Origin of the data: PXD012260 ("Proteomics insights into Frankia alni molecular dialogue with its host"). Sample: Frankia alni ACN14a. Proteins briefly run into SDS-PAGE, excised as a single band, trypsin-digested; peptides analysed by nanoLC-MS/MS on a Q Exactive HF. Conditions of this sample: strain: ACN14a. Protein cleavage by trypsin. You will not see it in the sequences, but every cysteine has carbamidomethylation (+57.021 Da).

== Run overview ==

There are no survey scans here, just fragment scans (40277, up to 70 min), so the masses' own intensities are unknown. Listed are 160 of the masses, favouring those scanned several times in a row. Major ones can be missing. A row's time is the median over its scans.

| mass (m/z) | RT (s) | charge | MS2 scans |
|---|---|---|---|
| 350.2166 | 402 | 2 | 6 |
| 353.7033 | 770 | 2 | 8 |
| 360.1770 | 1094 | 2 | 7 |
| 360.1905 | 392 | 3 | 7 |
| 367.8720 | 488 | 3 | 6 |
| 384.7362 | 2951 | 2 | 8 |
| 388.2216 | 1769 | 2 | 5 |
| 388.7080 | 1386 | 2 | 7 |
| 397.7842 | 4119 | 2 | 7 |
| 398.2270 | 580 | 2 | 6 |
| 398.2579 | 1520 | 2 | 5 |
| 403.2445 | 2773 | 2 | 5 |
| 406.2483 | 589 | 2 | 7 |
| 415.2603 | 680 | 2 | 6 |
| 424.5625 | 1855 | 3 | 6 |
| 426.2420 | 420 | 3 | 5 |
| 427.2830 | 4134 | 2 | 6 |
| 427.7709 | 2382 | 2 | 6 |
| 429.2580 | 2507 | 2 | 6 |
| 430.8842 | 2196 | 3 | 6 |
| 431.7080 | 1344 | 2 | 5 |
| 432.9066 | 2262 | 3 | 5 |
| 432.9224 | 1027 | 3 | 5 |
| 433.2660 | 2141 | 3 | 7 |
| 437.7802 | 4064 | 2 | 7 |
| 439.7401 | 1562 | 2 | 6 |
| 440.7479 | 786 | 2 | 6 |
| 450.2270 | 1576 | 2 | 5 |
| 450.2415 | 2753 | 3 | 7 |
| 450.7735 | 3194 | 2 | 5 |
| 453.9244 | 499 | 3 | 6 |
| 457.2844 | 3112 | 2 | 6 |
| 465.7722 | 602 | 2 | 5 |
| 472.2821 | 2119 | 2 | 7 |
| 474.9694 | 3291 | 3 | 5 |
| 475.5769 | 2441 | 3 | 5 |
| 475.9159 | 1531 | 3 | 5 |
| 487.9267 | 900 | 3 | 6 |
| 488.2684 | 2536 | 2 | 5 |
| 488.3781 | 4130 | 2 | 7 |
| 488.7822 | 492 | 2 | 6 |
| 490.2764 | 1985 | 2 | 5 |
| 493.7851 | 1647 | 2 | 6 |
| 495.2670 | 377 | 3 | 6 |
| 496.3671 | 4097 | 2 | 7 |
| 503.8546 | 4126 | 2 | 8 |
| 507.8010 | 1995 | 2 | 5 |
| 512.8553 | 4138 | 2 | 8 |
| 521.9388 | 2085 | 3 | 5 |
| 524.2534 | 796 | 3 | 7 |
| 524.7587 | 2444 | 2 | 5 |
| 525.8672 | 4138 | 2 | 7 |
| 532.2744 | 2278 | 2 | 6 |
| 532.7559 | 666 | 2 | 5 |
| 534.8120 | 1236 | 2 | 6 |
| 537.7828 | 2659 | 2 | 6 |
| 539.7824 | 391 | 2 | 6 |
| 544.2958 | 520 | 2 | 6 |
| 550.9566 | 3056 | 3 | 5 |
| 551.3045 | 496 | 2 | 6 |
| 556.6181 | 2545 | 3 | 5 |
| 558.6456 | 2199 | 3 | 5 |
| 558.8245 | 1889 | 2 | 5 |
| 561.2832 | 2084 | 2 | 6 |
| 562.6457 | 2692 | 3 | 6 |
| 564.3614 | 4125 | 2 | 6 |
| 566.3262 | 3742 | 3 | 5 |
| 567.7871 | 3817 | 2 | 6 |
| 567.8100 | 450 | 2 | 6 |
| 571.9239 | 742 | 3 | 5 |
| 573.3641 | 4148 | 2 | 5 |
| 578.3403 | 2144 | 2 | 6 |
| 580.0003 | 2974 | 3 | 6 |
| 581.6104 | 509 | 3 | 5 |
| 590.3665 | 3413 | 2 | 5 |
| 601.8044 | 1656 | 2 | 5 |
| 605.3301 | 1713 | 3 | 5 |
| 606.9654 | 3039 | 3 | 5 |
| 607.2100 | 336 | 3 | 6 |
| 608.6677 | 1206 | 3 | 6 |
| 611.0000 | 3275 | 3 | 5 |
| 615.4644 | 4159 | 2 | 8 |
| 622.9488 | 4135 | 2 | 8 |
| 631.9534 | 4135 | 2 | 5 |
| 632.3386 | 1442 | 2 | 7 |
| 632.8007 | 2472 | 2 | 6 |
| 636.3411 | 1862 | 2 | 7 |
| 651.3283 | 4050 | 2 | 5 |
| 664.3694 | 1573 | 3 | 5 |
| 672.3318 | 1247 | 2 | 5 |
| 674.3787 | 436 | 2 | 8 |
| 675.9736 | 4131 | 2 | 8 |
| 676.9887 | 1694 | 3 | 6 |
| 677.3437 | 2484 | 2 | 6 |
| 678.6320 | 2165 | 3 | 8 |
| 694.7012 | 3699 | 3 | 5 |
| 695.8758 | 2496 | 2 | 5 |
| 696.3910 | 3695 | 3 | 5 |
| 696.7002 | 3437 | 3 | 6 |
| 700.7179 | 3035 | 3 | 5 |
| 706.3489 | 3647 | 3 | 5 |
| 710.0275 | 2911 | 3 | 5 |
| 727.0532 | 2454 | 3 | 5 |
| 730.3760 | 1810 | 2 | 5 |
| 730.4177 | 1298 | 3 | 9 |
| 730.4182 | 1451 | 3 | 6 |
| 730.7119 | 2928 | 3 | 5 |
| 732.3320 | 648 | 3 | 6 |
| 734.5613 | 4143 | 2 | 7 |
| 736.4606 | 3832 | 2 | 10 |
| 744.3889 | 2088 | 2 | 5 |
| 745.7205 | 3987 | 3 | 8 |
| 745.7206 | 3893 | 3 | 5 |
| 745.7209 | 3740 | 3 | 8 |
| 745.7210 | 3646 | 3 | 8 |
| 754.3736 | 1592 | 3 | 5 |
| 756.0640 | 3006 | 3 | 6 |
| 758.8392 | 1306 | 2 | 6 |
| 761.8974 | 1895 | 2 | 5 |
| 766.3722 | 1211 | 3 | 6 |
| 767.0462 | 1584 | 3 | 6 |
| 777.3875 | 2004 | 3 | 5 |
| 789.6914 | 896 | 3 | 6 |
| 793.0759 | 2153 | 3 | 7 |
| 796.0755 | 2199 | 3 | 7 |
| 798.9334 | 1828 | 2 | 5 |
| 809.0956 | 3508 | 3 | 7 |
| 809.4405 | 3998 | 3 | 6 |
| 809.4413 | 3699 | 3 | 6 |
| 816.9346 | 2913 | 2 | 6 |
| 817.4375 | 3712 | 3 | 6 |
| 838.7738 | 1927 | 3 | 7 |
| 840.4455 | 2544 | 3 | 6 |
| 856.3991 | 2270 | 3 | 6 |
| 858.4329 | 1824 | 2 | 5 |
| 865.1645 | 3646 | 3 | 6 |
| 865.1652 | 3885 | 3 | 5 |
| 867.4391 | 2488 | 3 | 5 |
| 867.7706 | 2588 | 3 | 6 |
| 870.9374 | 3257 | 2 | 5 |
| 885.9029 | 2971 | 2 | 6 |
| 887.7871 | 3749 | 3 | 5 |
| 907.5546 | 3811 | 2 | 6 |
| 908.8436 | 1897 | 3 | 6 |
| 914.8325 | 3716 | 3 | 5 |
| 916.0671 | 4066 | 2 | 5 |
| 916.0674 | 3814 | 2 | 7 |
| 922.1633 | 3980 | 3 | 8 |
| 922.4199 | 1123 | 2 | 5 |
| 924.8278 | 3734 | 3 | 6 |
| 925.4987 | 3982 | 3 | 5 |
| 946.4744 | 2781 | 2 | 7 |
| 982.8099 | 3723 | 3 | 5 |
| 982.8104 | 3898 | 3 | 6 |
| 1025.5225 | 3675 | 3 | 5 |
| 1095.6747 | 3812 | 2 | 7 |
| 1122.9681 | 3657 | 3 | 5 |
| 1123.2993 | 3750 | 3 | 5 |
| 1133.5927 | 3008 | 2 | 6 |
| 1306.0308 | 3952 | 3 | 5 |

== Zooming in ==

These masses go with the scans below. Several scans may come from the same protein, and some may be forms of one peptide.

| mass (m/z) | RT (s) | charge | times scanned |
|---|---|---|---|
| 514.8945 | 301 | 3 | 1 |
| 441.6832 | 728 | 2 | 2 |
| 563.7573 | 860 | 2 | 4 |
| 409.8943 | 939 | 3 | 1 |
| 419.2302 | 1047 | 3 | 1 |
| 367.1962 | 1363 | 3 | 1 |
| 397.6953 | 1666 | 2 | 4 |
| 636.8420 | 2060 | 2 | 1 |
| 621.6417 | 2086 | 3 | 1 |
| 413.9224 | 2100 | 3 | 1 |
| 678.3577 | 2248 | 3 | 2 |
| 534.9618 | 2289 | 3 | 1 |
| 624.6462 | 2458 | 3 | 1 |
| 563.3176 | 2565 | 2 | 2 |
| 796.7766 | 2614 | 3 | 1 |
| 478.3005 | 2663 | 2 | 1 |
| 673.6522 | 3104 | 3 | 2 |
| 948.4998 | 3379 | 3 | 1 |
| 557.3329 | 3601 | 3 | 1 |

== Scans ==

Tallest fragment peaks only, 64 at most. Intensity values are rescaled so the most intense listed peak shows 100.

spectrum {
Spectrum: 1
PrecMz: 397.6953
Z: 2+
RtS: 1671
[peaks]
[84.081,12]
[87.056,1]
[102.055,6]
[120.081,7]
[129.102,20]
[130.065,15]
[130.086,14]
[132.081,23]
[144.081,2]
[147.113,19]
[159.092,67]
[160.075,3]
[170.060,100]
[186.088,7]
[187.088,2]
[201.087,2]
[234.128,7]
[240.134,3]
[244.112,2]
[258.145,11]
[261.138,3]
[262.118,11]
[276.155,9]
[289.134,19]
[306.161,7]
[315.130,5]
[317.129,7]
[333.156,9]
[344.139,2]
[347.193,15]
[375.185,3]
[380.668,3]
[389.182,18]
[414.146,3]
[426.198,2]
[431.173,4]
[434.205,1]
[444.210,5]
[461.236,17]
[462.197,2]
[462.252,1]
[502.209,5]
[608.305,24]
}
Matched peaks: no assignments
Candidate: no peptide assigned

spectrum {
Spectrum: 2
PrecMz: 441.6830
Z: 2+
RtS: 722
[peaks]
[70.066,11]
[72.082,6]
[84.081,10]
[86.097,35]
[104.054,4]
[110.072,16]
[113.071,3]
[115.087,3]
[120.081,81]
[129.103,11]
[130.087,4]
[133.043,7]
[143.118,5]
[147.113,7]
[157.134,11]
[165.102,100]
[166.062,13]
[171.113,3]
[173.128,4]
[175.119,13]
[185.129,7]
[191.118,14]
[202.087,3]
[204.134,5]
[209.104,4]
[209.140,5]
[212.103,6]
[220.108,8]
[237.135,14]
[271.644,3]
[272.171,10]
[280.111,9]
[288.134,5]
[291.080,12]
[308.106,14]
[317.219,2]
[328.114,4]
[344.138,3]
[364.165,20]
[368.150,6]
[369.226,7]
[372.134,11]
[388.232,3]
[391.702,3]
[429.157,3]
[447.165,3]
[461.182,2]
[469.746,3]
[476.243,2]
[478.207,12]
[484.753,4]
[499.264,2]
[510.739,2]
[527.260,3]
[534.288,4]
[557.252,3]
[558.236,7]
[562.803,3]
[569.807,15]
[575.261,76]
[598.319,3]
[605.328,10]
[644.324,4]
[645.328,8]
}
Matched peaks: 147.11 = y1+; 204.13 = y2+; 364.17 = y3+; 478.21 = y4+; 575.26 = y5+; 288.13 = y5++; 368.15 = y6++; 308.11 = b2+; 129.10 = y1-H2O+; 130.09 = y1-NH3+; 461.18 = y4-NH3+; 558.24 = y5-NH3+; 280.11 = a2+; 372.13 = int CPN; 429.16 = int PNCG; 70.07 = imm. P; 84.08 = imm. K-NH3; 120.08 = imm. F; 133.04 = imm. C(cam)
Candidate: FCPNCGK [secure, 99%]
Source protein: Large ribosomal subunit protein bL33 (rpmG, Q0RRU1)

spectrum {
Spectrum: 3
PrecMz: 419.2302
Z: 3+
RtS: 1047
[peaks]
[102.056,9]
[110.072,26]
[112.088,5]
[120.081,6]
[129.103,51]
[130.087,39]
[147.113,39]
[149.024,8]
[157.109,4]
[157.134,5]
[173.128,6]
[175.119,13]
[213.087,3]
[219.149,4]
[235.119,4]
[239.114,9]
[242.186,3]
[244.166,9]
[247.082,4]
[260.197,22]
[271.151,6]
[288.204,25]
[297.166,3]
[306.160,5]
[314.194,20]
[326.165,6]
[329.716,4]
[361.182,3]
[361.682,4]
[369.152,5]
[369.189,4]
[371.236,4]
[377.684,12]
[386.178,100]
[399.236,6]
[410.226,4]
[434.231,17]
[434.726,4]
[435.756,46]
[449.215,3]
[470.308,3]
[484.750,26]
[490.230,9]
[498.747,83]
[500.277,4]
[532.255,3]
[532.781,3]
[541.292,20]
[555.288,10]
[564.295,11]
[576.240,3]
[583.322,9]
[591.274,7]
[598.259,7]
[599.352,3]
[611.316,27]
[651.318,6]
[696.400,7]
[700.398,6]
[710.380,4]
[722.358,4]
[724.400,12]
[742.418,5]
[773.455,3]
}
Matched peaks: 147.11 = y1+; 260.20 = y2+; 329.72 = y5++; 773.46 = y6+; 435.76 = y7++; 271.15 = b2+; 386.18 = b3+; 598.26 = b5+; 377.68 = b6++; 498.75 = b8++; 555.29 = b9++; 129.10 = y1-H2O+; 130.09 = y1-NH3+; 242.19 = y2-H2O+; 541.29 = y9-H2O++; 369.15 = b3-NH3+; 490.23 = b8-NH3++; 213.09 = int DP; 369.19 = int PDR; 399.24 = int RLE; 611.32 = int PDRLE; 724.40 = int PDRLEL; 102.06 = imm. E; 112.09 = imm. R-NH3
Candidate: RNDPDRLELK [secure, 99%]
Source protein: Large ribosomal subunit protein bL33 (rpmG, Q0RRU1)

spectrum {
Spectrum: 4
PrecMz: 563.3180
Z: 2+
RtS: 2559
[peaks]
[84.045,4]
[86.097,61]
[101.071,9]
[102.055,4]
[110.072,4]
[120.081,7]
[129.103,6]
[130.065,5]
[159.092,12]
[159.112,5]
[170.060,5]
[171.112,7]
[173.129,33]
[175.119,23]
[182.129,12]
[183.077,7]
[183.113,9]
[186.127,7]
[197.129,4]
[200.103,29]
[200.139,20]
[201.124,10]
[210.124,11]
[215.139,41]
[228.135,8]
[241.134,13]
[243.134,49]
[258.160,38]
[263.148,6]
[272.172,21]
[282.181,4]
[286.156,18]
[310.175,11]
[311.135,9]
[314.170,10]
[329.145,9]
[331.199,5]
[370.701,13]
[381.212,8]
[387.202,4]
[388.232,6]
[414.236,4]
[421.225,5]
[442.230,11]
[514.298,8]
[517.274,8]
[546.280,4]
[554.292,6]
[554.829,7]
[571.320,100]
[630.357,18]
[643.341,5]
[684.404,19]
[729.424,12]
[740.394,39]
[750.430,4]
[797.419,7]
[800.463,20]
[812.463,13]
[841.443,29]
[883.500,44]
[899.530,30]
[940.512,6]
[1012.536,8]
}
Matched peaks: 175.12 = y1+; 571.32 = y5+; 684.40 = y6+; 812.46 = y7+; 883.50 = y8+; 1012.54 = y9+; 243.13 = b2+; 314.17 = b3+; 442.23 = b4+; 554.29 = y5-NH3+; 215.14 = a2+; 414.24 = a4+; 171.11 = int GL; 200.10 = int AQ; 311.14 = int EAQ-H2O; 329.15 = int EAQ; 84.05 = imm. E-H2O; 86.10 = imm. L/I; 101.07 = imm. Q; 102.06 = imm. E
Candidate: IEAQIPGLER [secure, 99%]
Source protein: Organic hydroperoxide resistance protein (Partial) (FRAAL0026, Q0RUN0)

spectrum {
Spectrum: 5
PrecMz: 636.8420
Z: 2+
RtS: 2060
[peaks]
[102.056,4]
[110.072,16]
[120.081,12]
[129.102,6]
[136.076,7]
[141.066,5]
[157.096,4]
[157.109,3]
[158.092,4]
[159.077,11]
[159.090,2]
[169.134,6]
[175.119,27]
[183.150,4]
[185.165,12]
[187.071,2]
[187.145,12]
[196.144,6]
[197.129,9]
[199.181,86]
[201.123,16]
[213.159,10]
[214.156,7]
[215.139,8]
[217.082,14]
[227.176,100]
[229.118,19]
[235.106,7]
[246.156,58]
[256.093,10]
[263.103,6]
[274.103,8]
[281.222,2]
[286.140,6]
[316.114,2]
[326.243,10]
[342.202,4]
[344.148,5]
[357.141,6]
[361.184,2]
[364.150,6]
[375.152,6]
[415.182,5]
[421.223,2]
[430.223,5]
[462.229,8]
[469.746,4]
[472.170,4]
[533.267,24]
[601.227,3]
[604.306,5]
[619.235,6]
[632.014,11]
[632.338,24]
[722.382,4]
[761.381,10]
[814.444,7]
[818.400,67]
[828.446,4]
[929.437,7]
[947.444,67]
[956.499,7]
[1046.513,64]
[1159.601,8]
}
Matched peaks: 175.12 = y1+; 246.16 = y2+; 361.18 = y3+; 462.23 = y4+; 533.27 = y5+; 632.34 = y6+; 761.38 = y7+; 818.40 = y8+; 947.44 = y9+; 1046.51 = y10+; 1159.60 = y11+; 227.18 = b2+; 326.24 = b3+; 157.11 = y1-H2O+; 158.09 = y1-NH3+; 929.44 = y9-H2O+; 199.18 = a2+; 159.08 = int EG-CO; 185.17 = int LV-CO; 187.07 = int EG; 201.12 = int VE-CO; 213.16 = int LV; 217.08 = int TD; 229.12 = int VE; 286.14 = int VEG; 316.11 = int EGE; 342.20 = int LVE; 415.18 = int VEGE; 102.06 = imm. E
Candidate: ILVEGEVATDAR [secure, 99%]
Source protein: BON domain-containing protein (FRAAL0713, Q0RSS3)

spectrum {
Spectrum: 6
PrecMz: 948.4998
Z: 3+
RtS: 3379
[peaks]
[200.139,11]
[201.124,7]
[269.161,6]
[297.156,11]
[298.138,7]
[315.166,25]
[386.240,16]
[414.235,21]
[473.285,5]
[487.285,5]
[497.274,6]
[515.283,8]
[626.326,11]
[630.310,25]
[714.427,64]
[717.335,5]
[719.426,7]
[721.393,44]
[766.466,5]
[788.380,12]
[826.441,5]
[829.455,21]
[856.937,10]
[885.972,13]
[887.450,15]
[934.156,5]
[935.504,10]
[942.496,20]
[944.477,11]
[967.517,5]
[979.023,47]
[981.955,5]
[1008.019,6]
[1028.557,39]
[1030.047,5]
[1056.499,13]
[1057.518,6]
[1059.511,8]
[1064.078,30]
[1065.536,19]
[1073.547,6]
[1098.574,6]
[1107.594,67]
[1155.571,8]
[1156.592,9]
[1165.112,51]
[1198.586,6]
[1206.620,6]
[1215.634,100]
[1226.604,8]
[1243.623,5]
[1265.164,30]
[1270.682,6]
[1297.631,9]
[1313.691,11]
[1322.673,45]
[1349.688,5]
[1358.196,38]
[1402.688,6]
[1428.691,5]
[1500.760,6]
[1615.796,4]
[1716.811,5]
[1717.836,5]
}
Matched peaks: 473.29 = y5+; 714.43 = y8+; 829.46 = y9+; 944.48 = y10+; 1059.51 = y11+; 721.39 = y14++; 885.97 = y17++; 935.50 = y18++; 979.02 = y19++; 1028.56 = y20++; 1064.08 = y21++; 1107.59 = y22++; 1165.11 = y23++; 1215.63 = y24++; 1265.16 = y25++; 1322.67 = y26++; 1358.20 = y27++; 200.14 = b2+; 315.17 = b3+; 414.24 = b4+; 515.28 = b5+; 630.31 = b6+; 717.34 = b7+; 788.38 = b8+; 887.45 = b9+; 1073.55 = b11+; 1008.02 = b19++; 1065.54 = b20++; 1198.59 = y12-NH3+; 826.44 = y16-H2O++; 1206.62 = y24-H2O++; 1349.69 = y27-NH3++; 297.16 = b3-H2O+; 298.14 = b3-NH3+; 497.27 = b5-H2O+; 1156.59 = b12-H2O+; 386.24 = a4+; 487.29 = a5+; 942.50 = p-H2O+++; 201.12 = int VT
Candidate: KADVTDSAVSVTIDLIRDDDGAIGLGAR [secure, 99%]
Source protein: Organic hydroperoxide resistance protein (Partial) (FRAAL0026, Q0RUN0)

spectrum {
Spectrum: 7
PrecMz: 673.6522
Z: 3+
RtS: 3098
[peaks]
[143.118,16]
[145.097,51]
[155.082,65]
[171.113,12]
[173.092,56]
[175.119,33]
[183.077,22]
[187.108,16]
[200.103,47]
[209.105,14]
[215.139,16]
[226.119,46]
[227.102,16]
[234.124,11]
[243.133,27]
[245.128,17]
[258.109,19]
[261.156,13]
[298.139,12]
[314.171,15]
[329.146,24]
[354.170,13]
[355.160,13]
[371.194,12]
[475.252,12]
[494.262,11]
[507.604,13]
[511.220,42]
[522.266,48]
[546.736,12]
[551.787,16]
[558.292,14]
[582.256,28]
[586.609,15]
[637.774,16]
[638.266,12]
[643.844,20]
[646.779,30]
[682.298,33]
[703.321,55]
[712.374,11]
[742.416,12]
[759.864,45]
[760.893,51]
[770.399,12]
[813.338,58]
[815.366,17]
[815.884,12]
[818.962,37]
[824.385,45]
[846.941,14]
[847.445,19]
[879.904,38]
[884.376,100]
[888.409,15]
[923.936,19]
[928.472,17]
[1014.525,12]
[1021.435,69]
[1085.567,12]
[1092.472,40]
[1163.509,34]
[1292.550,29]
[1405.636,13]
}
Matched peaks: 175.12 = y1+; 522.27 = y4+; 682.30 = y5+; 813.34 = y6+; 884.38 = y7+; 1021.44 = y8+; 511.22 = y8++; 1092.47 = y9+; 546.74 = y9++; 1163.51 = y10+; 582.26 = y10++; 1292.55 = y11+; 646.78 = y11++; 1405.64 = y12+; 703.32 = y12++; 759.86 = y13++; 824.39 = y14++; 888.41 = y15++; 923.94 = y16++; 173.09 = b2+; 637.77 = y11-H2O++; 638.27 = y11-NH3++; 879.90 = y15-NH3++; 155.08 = b2-H2O+; 226.12 = b3-H2O+; 355.16 = b4-NH3+; 145.10 = a2+; 200.10 = int AQ; 209.11 = int AH; 215.14 = int EL-CO; 243.13 = int EL; 258.11 = int QE; 314.17 = int LEA; 329.15 = int AQE; 371.19 = int QEL
Candidate: ATAQELLEAAHAMCPYSR [secure, 99%]
Source protein: Organic hydroperoxide resistance protein (Partial) (FRAAL0026, Q0RUN0)

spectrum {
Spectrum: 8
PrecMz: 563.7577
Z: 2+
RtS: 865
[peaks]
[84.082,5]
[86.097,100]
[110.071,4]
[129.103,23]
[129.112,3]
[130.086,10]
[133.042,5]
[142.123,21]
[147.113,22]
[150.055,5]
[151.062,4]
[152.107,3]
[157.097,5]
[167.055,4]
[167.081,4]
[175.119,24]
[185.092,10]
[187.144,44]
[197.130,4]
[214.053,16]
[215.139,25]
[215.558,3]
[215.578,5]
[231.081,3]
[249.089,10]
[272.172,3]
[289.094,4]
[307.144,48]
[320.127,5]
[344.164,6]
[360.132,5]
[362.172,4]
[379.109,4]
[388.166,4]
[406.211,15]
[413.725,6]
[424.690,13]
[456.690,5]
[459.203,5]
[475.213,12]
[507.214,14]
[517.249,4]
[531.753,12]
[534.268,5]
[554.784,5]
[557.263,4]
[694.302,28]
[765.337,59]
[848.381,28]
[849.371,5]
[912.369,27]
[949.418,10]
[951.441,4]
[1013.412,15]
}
Matched peaks: 147.11 = y1+; 307.14 = y2+; 406.21 = y3+; 534.27 = y4+; 694.30 = y5+; 765.34 = y6+; 912.37 = y7+; 456.69 = y7++; 1013.41 = y8+; 507.21 = y8++; 215.14 = b2+; 362.17 = b3+; 129.10 = y1-H2O+; 130.09 = y1-NH3+; 517.25 = y4-NH3+; 424.69 = y7-CH4SO++; 949.42 = y8-CH4SO+; 475.21 = y8-CH4SO++; 197.13 = b2-H2O+; 344.16 = b3-H2O+; 187.14 = a2+; 531.75 = p-CH4SO++; 231.08 = int TM(ox)-H2O; 249.09 = int TM(ox); 289.09 = int CQ; 320.13 = int TM(ox)A; 360.13 = int ACQ; 379.11 = int M(ox)AC; 388.17 = int CQV; 459.20 = int ACQV; 84.08 = imm. K-NH3; 86.10 = imm. L/I; 133.04 = imm. C(cam)
Candidate: ITM(ox)ACQVCK [secure, 99%]
Source protein: Large ribosomal subunit protein bL33 (rpmG, Q0RRU1)

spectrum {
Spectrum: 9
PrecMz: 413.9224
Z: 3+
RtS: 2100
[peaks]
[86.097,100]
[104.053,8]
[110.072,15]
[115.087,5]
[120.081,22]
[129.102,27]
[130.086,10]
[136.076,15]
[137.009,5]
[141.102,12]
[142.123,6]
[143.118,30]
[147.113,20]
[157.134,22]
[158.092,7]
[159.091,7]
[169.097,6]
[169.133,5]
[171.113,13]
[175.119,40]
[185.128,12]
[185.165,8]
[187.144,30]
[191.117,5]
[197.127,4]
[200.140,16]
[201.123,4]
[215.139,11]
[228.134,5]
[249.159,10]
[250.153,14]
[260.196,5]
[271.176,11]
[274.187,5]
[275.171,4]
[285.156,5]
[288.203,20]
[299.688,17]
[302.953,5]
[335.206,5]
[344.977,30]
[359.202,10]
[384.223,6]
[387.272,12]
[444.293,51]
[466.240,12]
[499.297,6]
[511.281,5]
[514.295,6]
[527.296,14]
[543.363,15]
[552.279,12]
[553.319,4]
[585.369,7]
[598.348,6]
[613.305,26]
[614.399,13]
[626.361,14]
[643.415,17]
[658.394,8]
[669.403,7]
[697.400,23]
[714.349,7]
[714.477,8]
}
Matched peaks: 175.12 = y1+; 288.20 = y2+; 387.27 = y3+; 444.29 = y4+; 543.36 = y5+; 614.40 = y6+; 527.30 = b5+; 626.36 = b6+; 697.40 = b7+; 158.09 = y1-NH3+; 271.18 = y2-NH3+; 499.30 = a5+; 669.40 = a7+; 228.13 = int AVG; 86.10 = imm. L/I
Candidate: AGREIVAVGVLR [secure, 99%]
Source protein: Methylitaconate delta2-delta3-isomerase (FRAAL5281, Q0RF37)

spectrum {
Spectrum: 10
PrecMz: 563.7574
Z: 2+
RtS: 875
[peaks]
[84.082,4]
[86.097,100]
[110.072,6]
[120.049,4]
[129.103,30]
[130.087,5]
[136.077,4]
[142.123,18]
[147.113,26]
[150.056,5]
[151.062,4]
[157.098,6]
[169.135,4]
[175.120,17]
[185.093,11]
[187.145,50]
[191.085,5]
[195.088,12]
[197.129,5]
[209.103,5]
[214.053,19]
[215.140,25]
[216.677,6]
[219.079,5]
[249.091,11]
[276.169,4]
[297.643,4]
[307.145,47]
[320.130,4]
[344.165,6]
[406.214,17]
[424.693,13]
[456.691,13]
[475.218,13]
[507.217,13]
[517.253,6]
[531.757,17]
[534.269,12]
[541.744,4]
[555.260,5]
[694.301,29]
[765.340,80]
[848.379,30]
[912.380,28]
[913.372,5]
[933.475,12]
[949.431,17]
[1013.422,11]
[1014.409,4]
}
The same precursor as scan 8 and at about the same time. Shared peaks include that scan's y3+, y4+, y5+, y6+, y7+, y7++, y8+ and y8++.
Matched peaks: 147.11 = y1+; 307.15 = y2+; 406.21 = y3+; 534.27 = y4+; 694.30 = y5+; 765.34 = y6+; 912.38 = y7+; 456.69 = y7++; 1013.42 = y8+; 507.22 = y8++; 215.14 = b2+; 129.10 = y1-H2O+; 130.09 = y1-NH3+; 848.38 = y7-CH4SO+; 424.69 = y7-CH4SO++; 949.43 = y8-CH4SO+; 475.22 = y8-CH4SO++; 197.13 = b2-H2O+; 344.17 = b3-H2O+; 187.15 = a2+; 531.76 = p-CH4SO++; 191.09 = int M(ox)A-CO; 219.08 = int M(ox)A; 249.09 = int TM(ox); 320.13 = int TM(ox)A; 84.08 = imm. K-NH3; 86.10 = imm. L/I
Candidate: ITM(ox)ACQVCK [secure, 99%]
Source protein: Large ribosomal subunit protein bL33 (rpmG, Q0RRU1)

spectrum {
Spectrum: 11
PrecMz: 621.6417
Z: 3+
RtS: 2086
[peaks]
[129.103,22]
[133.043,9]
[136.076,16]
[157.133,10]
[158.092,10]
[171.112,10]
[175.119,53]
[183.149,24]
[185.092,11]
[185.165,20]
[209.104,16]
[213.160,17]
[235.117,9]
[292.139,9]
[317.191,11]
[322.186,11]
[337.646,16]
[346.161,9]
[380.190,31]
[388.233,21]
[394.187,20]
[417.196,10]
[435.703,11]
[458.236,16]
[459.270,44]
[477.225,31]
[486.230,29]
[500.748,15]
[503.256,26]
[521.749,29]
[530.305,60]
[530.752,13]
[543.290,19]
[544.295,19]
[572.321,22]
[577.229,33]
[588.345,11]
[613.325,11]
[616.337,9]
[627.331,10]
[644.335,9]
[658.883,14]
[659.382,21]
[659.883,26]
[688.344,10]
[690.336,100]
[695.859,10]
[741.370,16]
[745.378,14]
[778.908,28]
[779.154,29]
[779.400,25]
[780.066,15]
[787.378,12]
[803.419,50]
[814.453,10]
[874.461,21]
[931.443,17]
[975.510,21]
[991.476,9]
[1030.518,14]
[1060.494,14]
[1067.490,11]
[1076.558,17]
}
Matched peaks: 175.12 = y1+; 317.19 = y3+; 388.23 = y4+; 459.27 = y5+; 530.31 = y6+; 690.34 = y7+; 803.42 = y8+; 874.46 = y9+; 975.51 = y10+; 1076.56 = y11+; 209.10 = b2+; 346.16 = b3+; 417.20 = b4+; 577.23 = b5+; 337.65 = b6++; 787.38 = b7+; 394.19 = b7++; 1060.49 = b10+; 530.75 = b10++; 158.09 = y1-NH3+; 435.70 = b8-H2O++; 486.23 = b9-H2O++; 521.75 = b10-H2O++; 133.04 = imm. C(cam)
Candidate: AHHACPITTALCAAAAAR [secure, 99%]
Source protein: Methylitaconate delta2-delta3-isomerase (FRAAL5281, Q0RF37)

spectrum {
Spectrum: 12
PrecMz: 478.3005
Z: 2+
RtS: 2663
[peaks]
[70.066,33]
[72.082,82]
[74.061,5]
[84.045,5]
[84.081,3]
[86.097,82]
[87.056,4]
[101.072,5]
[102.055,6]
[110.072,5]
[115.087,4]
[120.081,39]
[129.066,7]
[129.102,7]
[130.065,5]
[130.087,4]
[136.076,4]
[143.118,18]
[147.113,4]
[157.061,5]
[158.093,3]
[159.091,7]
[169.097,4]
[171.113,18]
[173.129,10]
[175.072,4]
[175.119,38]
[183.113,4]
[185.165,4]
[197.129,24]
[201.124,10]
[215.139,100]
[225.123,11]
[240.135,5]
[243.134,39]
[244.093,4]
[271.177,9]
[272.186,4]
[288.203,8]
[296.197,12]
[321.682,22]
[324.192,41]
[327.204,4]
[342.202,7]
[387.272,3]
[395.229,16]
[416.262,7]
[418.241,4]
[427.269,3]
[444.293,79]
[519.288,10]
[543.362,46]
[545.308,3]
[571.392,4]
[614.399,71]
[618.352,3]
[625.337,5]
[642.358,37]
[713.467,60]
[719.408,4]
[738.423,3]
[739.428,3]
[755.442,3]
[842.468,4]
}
Compared with scan 9, the neutral mass is about 284.16 Da lighter. Shared peaks include that scan's y1+, y2+, y3+, y4+, y5+ and y6+. Moved by the same mass: that scan's b5+ to 243.13 (b2+ here), b6+ to 342.20 (b3+ here).
Matched peaks: 175.12 = y1+; 288.20 = y2+; 387.27 = y3+; 444.29 = y4+; 543.36 = y5+; 272.19 = y5++; 614.40 = y6+; 713.47 = y7+; 243.13 = b2+; 342.20 = b3+; 158.09 = y1-NH3+; 271.18 = y2-NH3+; 427.27 = y4-NH3+; 225.12 = b2-H2O+; 324.19 = b3-H2O+; 395.23 = b4-H2O+; 102.06 = a1+; 215.14 = a2+; 143.12 = int VA-CO; 171.11 = int VA; 327.20 = int VAVG; 72.08 = imm. V; 84.05 = imm. E-H2O; 86.10 = imm. L/I
Candidate: EIVAVGVLR [secure, 99%]
Source protein: Methylitaconate delta2-delta3-isomerase (FRAAL5281, Q0RF37)
Another precursor seems to contribute: LSLPELQR [z=2] - 201.12 = b2+; 416.26 = y3+; 545.31 = y4+; 642.36 = y5+; 755.44 = y6+; 842.47 = y7+

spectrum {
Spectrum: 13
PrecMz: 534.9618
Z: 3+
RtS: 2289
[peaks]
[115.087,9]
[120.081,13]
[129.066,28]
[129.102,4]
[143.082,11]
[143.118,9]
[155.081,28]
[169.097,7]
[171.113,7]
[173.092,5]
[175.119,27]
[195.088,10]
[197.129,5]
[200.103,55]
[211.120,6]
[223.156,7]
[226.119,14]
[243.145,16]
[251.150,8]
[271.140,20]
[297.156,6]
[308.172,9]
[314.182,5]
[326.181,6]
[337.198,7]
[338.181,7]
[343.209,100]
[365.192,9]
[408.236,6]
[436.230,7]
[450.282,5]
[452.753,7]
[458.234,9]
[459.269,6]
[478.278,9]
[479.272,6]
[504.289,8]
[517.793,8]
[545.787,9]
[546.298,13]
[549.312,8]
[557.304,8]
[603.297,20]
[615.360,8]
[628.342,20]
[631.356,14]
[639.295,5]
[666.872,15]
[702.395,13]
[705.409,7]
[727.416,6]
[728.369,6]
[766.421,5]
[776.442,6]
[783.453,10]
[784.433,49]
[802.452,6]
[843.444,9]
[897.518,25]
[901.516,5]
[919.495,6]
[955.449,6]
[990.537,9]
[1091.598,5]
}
Matched peaks: 175.12 = y1+; 343.21 = y3+; 458.23 = y4+; 557.30 = y5+; 628.34 = y6+; 727.42 = y7+; 784.43 = y8+; 897.52 = y9+; 517.79 = y10++; 1091.60 = y11+; 546.30 = y11++; 631.36 = y13++; 666.87 = y14++; 702.40 = y15++; 766.42 = y17++; 129.07 = b2+; 200.10 = b3+; 271.14 = b4+; 326.18 = y3-NH3+; 479.27 = b12-H2O++; 243.15 = a4+; 115.09 = int AA-CO; 143.08 = int AA; 143.12 = int GL-CO; 169.10 = int PA; 171.11 = int GL; 195.09 = int GH; 223.16 = int HL-CO; 251.15 = int HL; 308.17 = int LGH; 365.19 = int GLGH
Candidate: AGAAAGLGHLGVAVDPAR [secure, 99%]
Source protein: Acetate kinase (ackA, Q0RDU3)

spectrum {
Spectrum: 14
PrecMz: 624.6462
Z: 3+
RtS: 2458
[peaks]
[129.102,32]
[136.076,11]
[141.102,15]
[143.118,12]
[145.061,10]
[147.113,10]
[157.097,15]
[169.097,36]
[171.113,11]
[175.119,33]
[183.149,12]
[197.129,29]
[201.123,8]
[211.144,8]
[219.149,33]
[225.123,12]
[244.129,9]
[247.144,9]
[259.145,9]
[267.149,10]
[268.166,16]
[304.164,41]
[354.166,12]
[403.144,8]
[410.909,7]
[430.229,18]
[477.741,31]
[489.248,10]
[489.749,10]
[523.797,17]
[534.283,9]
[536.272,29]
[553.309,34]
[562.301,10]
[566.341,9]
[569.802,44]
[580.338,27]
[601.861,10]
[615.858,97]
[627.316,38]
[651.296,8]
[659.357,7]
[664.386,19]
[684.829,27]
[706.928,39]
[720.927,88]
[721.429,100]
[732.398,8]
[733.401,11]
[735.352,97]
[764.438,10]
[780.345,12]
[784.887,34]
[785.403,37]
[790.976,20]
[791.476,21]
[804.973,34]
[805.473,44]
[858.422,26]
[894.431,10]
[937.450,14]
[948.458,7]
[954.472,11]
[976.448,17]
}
Matched peaks: 175.12 = y1+; 954.47 = y9+; 477.74 = y9++; 534.28 = y10++; 569.80 = y11++; 627.32 = y12++; 684.83 = y13++; 735.35 = y14++; 784.89 = y15++; 858.42 = y16++; 157.10 = b2+; 304.16 = b3+; 937.45 = y9-NH3+; 129.10 = a2+; 268.17 = int LPG; 403.14 = int TDDA
Candidate: GVFVTDDALPGAGPERDR [secure, 99%]
Source protein: Methylitaconate delta2-delta3-isomerase (FRAAL5281, Q0RF37)

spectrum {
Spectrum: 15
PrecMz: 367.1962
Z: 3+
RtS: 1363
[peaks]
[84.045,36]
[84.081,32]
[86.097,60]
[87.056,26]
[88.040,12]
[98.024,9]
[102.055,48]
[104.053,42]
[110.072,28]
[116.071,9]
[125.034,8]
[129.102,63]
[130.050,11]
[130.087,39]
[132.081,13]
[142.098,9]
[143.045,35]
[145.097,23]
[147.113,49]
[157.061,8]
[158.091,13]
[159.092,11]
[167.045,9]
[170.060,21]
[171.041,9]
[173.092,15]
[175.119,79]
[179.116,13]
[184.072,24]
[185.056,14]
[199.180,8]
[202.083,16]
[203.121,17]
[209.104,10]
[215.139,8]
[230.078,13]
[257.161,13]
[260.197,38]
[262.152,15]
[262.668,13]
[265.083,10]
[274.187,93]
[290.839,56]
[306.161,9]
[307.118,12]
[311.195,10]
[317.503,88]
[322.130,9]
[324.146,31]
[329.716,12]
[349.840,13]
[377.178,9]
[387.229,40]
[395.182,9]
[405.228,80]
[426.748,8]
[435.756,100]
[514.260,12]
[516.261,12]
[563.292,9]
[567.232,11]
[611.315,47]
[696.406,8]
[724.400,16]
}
Against scan 3, this peptide measures about 156.10 Da lighter. The peaks in common include that scan's y1+, y2+, y5++ and y7++. Shifted by that mass: scan 3's b3+ to 230.08 (b2+ here).
Matched peaks: 147.11 = y1+; 260.20 = y2+; 329.72 = y5++; 387.23 = y6++; 435.76 = y7++; 290.84 = y7+++; 230.08 = b2+; 129.10 = y1-H2O+; 130.09 = y1-NH3+; 426.75 = y7-H2O++; 87.06 = a1+; 202.08 = a2+; 514.26 = int DRLE; 611.32 = int PDRLE; 724.40 = int PDRLEL; 84.05 = imm. E-H2O; 84.08 = imm. K-NH3; 86.10 = imm. L/I; 88.04 = imm. D; 102.06 = imm. E
Candidate: NDPDRLELK [secure, 99%]
Source protein: Large ribosomal subunit protein bL33 (rpmG, Q0RRU1)

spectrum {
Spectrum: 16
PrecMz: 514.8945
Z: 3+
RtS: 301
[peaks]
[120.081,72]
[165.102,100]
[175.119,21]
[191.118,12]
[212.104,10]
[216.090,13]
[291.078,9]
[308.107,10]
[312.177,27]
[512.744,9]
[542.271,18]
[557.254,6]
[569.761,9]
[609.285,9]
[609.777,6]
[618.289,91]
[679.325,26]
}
Matched peaks: 175.12 = y1+; 312.18 = y2+; 542.27 = y4+; 679.33 = y5+; 512.74 = y8++; 569.76 = y9++; 618.29 = y10++; 308.11 = b2+; 609.29 = y10-H2O++; 609.78 = y10-NH3++; 212.10 = int PN; 120.08 = imm. F
Candidate: FCPNCGKHTEHR [secure, 99%]
Source protein: Large ribosomal subunit protein bL33 (rpmG, Q0RRU1)

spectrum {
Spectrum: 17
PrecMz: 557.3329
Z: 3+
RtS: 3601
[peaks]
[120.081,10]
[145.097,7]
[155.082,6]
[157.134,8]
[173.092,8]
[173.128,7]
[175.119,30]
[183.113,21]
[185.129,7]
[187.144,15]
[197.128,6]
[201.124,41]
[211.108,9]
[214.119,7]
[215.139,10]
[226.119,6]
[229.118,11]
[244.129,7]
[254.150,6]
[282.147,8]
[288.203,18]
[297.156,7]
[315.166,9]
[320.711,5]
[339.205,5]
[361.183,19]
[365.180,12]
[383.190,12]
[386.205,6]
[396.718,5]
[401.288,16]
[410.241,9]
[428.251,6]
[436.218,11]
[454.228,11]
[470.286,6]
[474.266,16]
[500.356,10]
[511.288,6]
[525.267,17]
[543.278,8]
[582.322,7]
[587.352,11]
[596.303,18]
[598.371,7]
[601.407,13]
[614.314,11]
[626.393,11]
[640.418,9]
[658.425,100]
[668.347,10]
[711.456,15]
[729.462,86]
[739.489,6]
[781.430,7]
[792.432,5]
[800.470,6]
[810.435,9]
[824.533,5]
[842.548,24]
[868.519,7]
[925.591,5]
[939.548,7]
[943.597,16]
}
Matched peaks: 175.12 = y1+; 288.20 = y2+; 401.29 = y3+; 500.36 = y4+; 601.41 = y5+; 658.43 = y6+; 729.46 = y7+; 842.55 = y8+; 943.60 = y9+; 229.12 = b2+; 543.28 = b6+; 614.31 = b7+; 640.42 = y6-H2O+; 320.71 = y6-H2O++; 711.46 = y7-H2O+; 824.53 = y8-H2O+; 925.59 = y9-H2O+; 626.39 = y13-H2O++; 211.11 = b2-H2O+; 282.15 = b3-H2O+; 383.19 = b4-H2O+; 454.23 = b5-H2O+; 525.27 = b6-H2O+; 596.30 = b7-H2O+; 810.44 = b9-H2O+; 201.12 = a2+; 145.10 = int AT-CO; 155.08 = int AT-H2O; 157.13 = int AL-CO; 173.09 = int AT; 185.13 = int AL; 187.14 = int LT-CO; 197.13 = int LT-H2O; 214.12 = int AAA; 215.14 = int LT; 226.12 = int ATA-H2O; 244.13 = int ATA; 315.17 = int ATAA
Candidate: EVATAAALTLAGTVLLR [secure, 99%]
Source protein: Uncharacterized protein (FRAAL0608, Q0RT21)

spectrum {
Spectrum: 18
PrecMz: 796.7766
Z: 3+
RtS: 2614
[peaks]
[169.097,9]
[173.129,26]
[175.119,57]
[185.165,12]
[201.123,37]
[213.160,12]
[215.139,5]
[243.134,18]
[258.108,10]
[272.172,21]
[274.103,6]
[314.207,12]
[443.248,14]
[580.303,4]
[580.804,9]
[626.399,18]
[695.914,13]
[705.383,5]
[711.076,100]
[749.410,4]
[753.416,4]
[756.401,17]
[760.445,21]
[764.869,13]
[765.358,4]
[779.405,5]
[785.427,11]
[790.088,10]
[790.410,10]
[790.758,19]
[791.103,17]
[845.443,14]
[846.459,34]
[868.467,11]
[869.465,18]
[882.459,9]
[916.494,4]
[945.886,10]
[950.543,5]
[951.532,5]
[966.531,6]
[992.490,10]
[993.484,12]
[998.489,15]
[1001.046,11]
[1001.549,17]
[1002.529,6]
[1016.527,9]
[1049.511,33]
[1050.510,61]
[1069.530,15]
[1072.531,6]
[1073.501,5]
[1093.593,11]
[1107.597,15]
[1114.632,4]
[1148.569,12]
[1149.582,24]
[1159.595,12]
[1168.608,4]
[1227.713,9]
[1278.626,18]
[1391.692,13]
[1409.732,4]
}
Matched peaks: 175.12 = y1+; 626.40 = y6+; 695.91 = y14++; 760.45 = y15++; 846.46 = y17++; 711.08 = y21+++; 258.11 = b3+; 998.49 = b10+; 1069.53 = b11+; 1107.60 = b23++; 950.54 = y9-NH3+; 1001.05 = y20-NH3++; 1114.63 = y22-H2O++; 1148.57 = b12-H2O+; 790.76 = p-H2O+++; 791.10 = p-NH3+++; 1001.55 = y20-NH3++ M+1
Candidate: AADLGLRGDEAPAALNARPGLLAR [probable, 90%]
Source protein: Methylitaconate delta2-delta3-isomerase (FRAAL5281, Q0RF37)

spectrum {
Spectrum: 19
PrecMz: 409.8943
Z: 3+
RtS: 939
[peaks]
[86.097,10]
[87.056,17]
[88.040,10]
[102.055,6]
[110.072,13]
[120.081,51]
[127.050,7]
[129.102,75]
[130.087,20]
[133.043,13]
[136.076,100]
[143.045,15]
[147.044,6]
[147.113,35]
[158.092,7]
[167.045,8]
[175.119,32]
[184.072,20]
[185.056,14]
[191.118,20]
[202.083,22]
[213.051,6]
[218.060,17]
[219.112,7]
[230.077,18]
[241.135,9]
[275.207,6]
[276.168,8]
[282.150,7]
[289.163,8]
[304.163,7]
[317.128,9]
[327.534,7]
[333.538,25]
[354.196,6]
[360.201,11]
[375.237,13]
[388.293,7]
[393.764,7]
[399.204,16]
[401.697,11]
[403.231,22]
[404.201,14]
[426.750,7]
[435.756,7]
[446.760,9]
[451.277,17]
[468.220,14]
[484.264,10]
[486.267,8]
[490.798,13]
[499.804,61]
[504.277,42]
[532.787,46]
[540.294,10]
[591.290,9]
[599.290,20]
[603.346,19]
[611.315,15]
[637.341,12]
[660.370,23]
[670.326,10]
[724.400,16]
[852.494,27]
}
Against scan 15, the neutral mass is about 128.09 Da heavier. Recurring here: scan 15's b2+ and y1+. Moved by the same mass, divided by the ion's charge: scan 15's y2+ to 388.29 (y3+ here), y5++ to 393.76 (y6++ here), y6++ to 451.28 (y7++ here), y7++ to 499.80 (y8++ here), y7+++ to 333.54 (y8+++ here).
Matched peaks: 147.11 = y1+; 275.21 = y2+; 388.29 = y3+; 393.76 = y6++; 451.28 = y7++; 499.80 = y8++; 333.54 = y8+++; 230.08 = b2+; 129.10 = y1-H2O+; 130.09 = y1-NH3+; 490.80 = y8-H2O++; 213.05 = b2-NH3+; 87.06 = a1+; 202.08 = a2+; 611.32 = int PDRLE; 724.40 = int PDRLEL; 86.10 = imm. L/I; 88.04 = imm. D; 102.06 = imm. E
Candidate: NDPDRLELKK [secure, 99%]
Source protein: Large ribosomal subunit protein bL33 (rpmG, Q0RRU1)

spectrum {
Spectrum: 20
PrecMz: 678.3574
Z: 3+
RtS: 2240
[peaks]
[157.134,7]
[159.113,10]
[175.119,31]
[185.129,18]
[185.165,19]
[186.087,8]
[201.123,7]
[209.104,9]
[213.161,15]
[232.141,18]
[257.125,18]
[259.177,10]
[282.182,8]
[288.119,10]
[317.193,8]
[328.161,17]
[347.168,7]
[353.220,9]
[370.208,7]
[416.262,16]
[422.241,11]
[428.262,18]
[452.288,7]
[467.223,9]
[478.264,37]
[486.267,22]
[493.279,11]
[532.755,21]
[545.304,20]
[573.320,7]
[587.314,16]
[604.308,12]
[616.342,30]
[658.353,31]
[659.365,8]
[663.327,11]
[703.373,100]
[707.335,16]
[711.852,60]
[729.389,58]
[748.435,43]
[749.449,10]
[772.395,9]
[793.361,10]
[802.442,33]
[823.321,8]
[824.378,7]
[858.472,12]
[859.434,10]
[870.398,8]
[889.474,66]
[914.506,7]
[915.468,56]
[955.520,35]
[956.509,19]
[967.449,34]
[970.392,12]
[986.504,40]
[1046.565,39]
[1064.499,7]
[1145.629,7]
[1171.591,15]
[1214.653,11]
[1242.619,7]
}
Matched peaks: no assignments
Candidate: no peptide assigned
Several fragments fit a peptide of similar m/z: YMHNYNFPPYSTGETGR [z=3] - 175.12 = y1+; 232.14 = y2+; 707.34 = y7+; 823.32 = b6+; 870.40 = y8+; 967.45 = y9+; 970.39 = b7+; 1064.50 = y10+

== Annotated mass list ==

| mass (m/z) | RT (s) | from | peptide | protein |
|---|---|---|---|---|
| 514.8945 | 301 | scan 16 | FCPNCGKHTEHR | rpmG |
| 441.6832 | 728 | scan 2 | FCPNCGK | rpmG |
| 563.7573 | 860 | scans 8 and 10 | ITM(ox)ACQVCK | rpmG |
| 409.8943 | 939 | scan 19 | NDPDRLELKK | rpmG |
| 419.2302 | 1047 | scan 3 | RNDPDRLELK | rpmG |
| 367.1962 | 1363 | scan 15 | NDPDRLELK | rpmG |
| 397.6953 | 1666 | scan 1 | unassigned | - |
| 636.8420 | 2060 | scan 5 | ILVEGEVATDAR | BON domain-containing protein (Q0RSS3) |
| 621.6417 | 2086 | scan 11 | AHHACPITTALCAAAAAR | Methylitaconate delta2-delta3-isomerase (Q0RF37) |
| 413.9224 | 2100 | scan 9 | AGREIVAVGVLR | Methylitaconate delta2-delta3-isomerase (Q0RF37) |
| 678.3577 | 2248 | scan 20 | unassigned | - |
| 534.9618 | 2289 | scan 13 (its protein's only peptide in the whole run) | AGAAAGLGHLGVAVDPAR | ackA (rests on one peptide) |
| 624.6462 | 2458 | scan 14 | GVFVTDDALPGAGPERDR | Methylitaconate delta2-delta3-isomerase (Q0RF37) |
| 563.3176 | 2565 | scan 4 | IEAQIPGLER | Organic hydroperoxide resistance protein (Partial) (Q0RUN0) |
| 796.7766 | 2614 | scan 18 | AADLGLRGDEAPAALNARPGLLAR | Methylitaconate delta2-delta3-isomerase (Q0RF37) |
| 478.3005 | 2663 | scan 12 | EIVAVGVLR | Methylitaconate delta2-delta3-isomerase (Q0RF37) |
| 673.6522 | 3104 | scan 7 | ATAQELLEAAHAMCPYSR | Organic hydroperoxide resistance protein (Partial) (Q0RUN0) |
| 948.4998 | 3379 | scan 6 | KADVTDSAVSVTIDLIRDDDGAIGLGAR | Organic hydroperoxide resistance protein (Partial) (Q0RUN0) |
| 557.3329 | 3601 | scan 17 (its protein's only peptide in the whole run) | EVATAAALTLAGTVLLR | Uncharacterized protein (Q0RT21) (rests on one peptide) |

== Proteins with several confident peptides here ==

- Scans 2, 3, 8, 10, 15, 16 and 19: 6 peptides of Large ribosomal subunit protein bL33 (rpmG, Q0RRU1). These scans cover residues 10-18 and 29-51 of its 54 residues.
- Scans 4, 6 and 7: 3 peptides of Organic hydroperoxide resistance protein (Partial) (FRAAL0026, Q0RUN0). These scans cover residues 45-100 of its 116 residues.
- Scans 9, 11, 12, 14 and 18: 5 peptides of Methylitaconate delta2-delta3-isomerase (FRAAL5281, Q0RF37). These scans cover residues 47-64, 274-297, 350-367 and 441-452 of its 466 residues.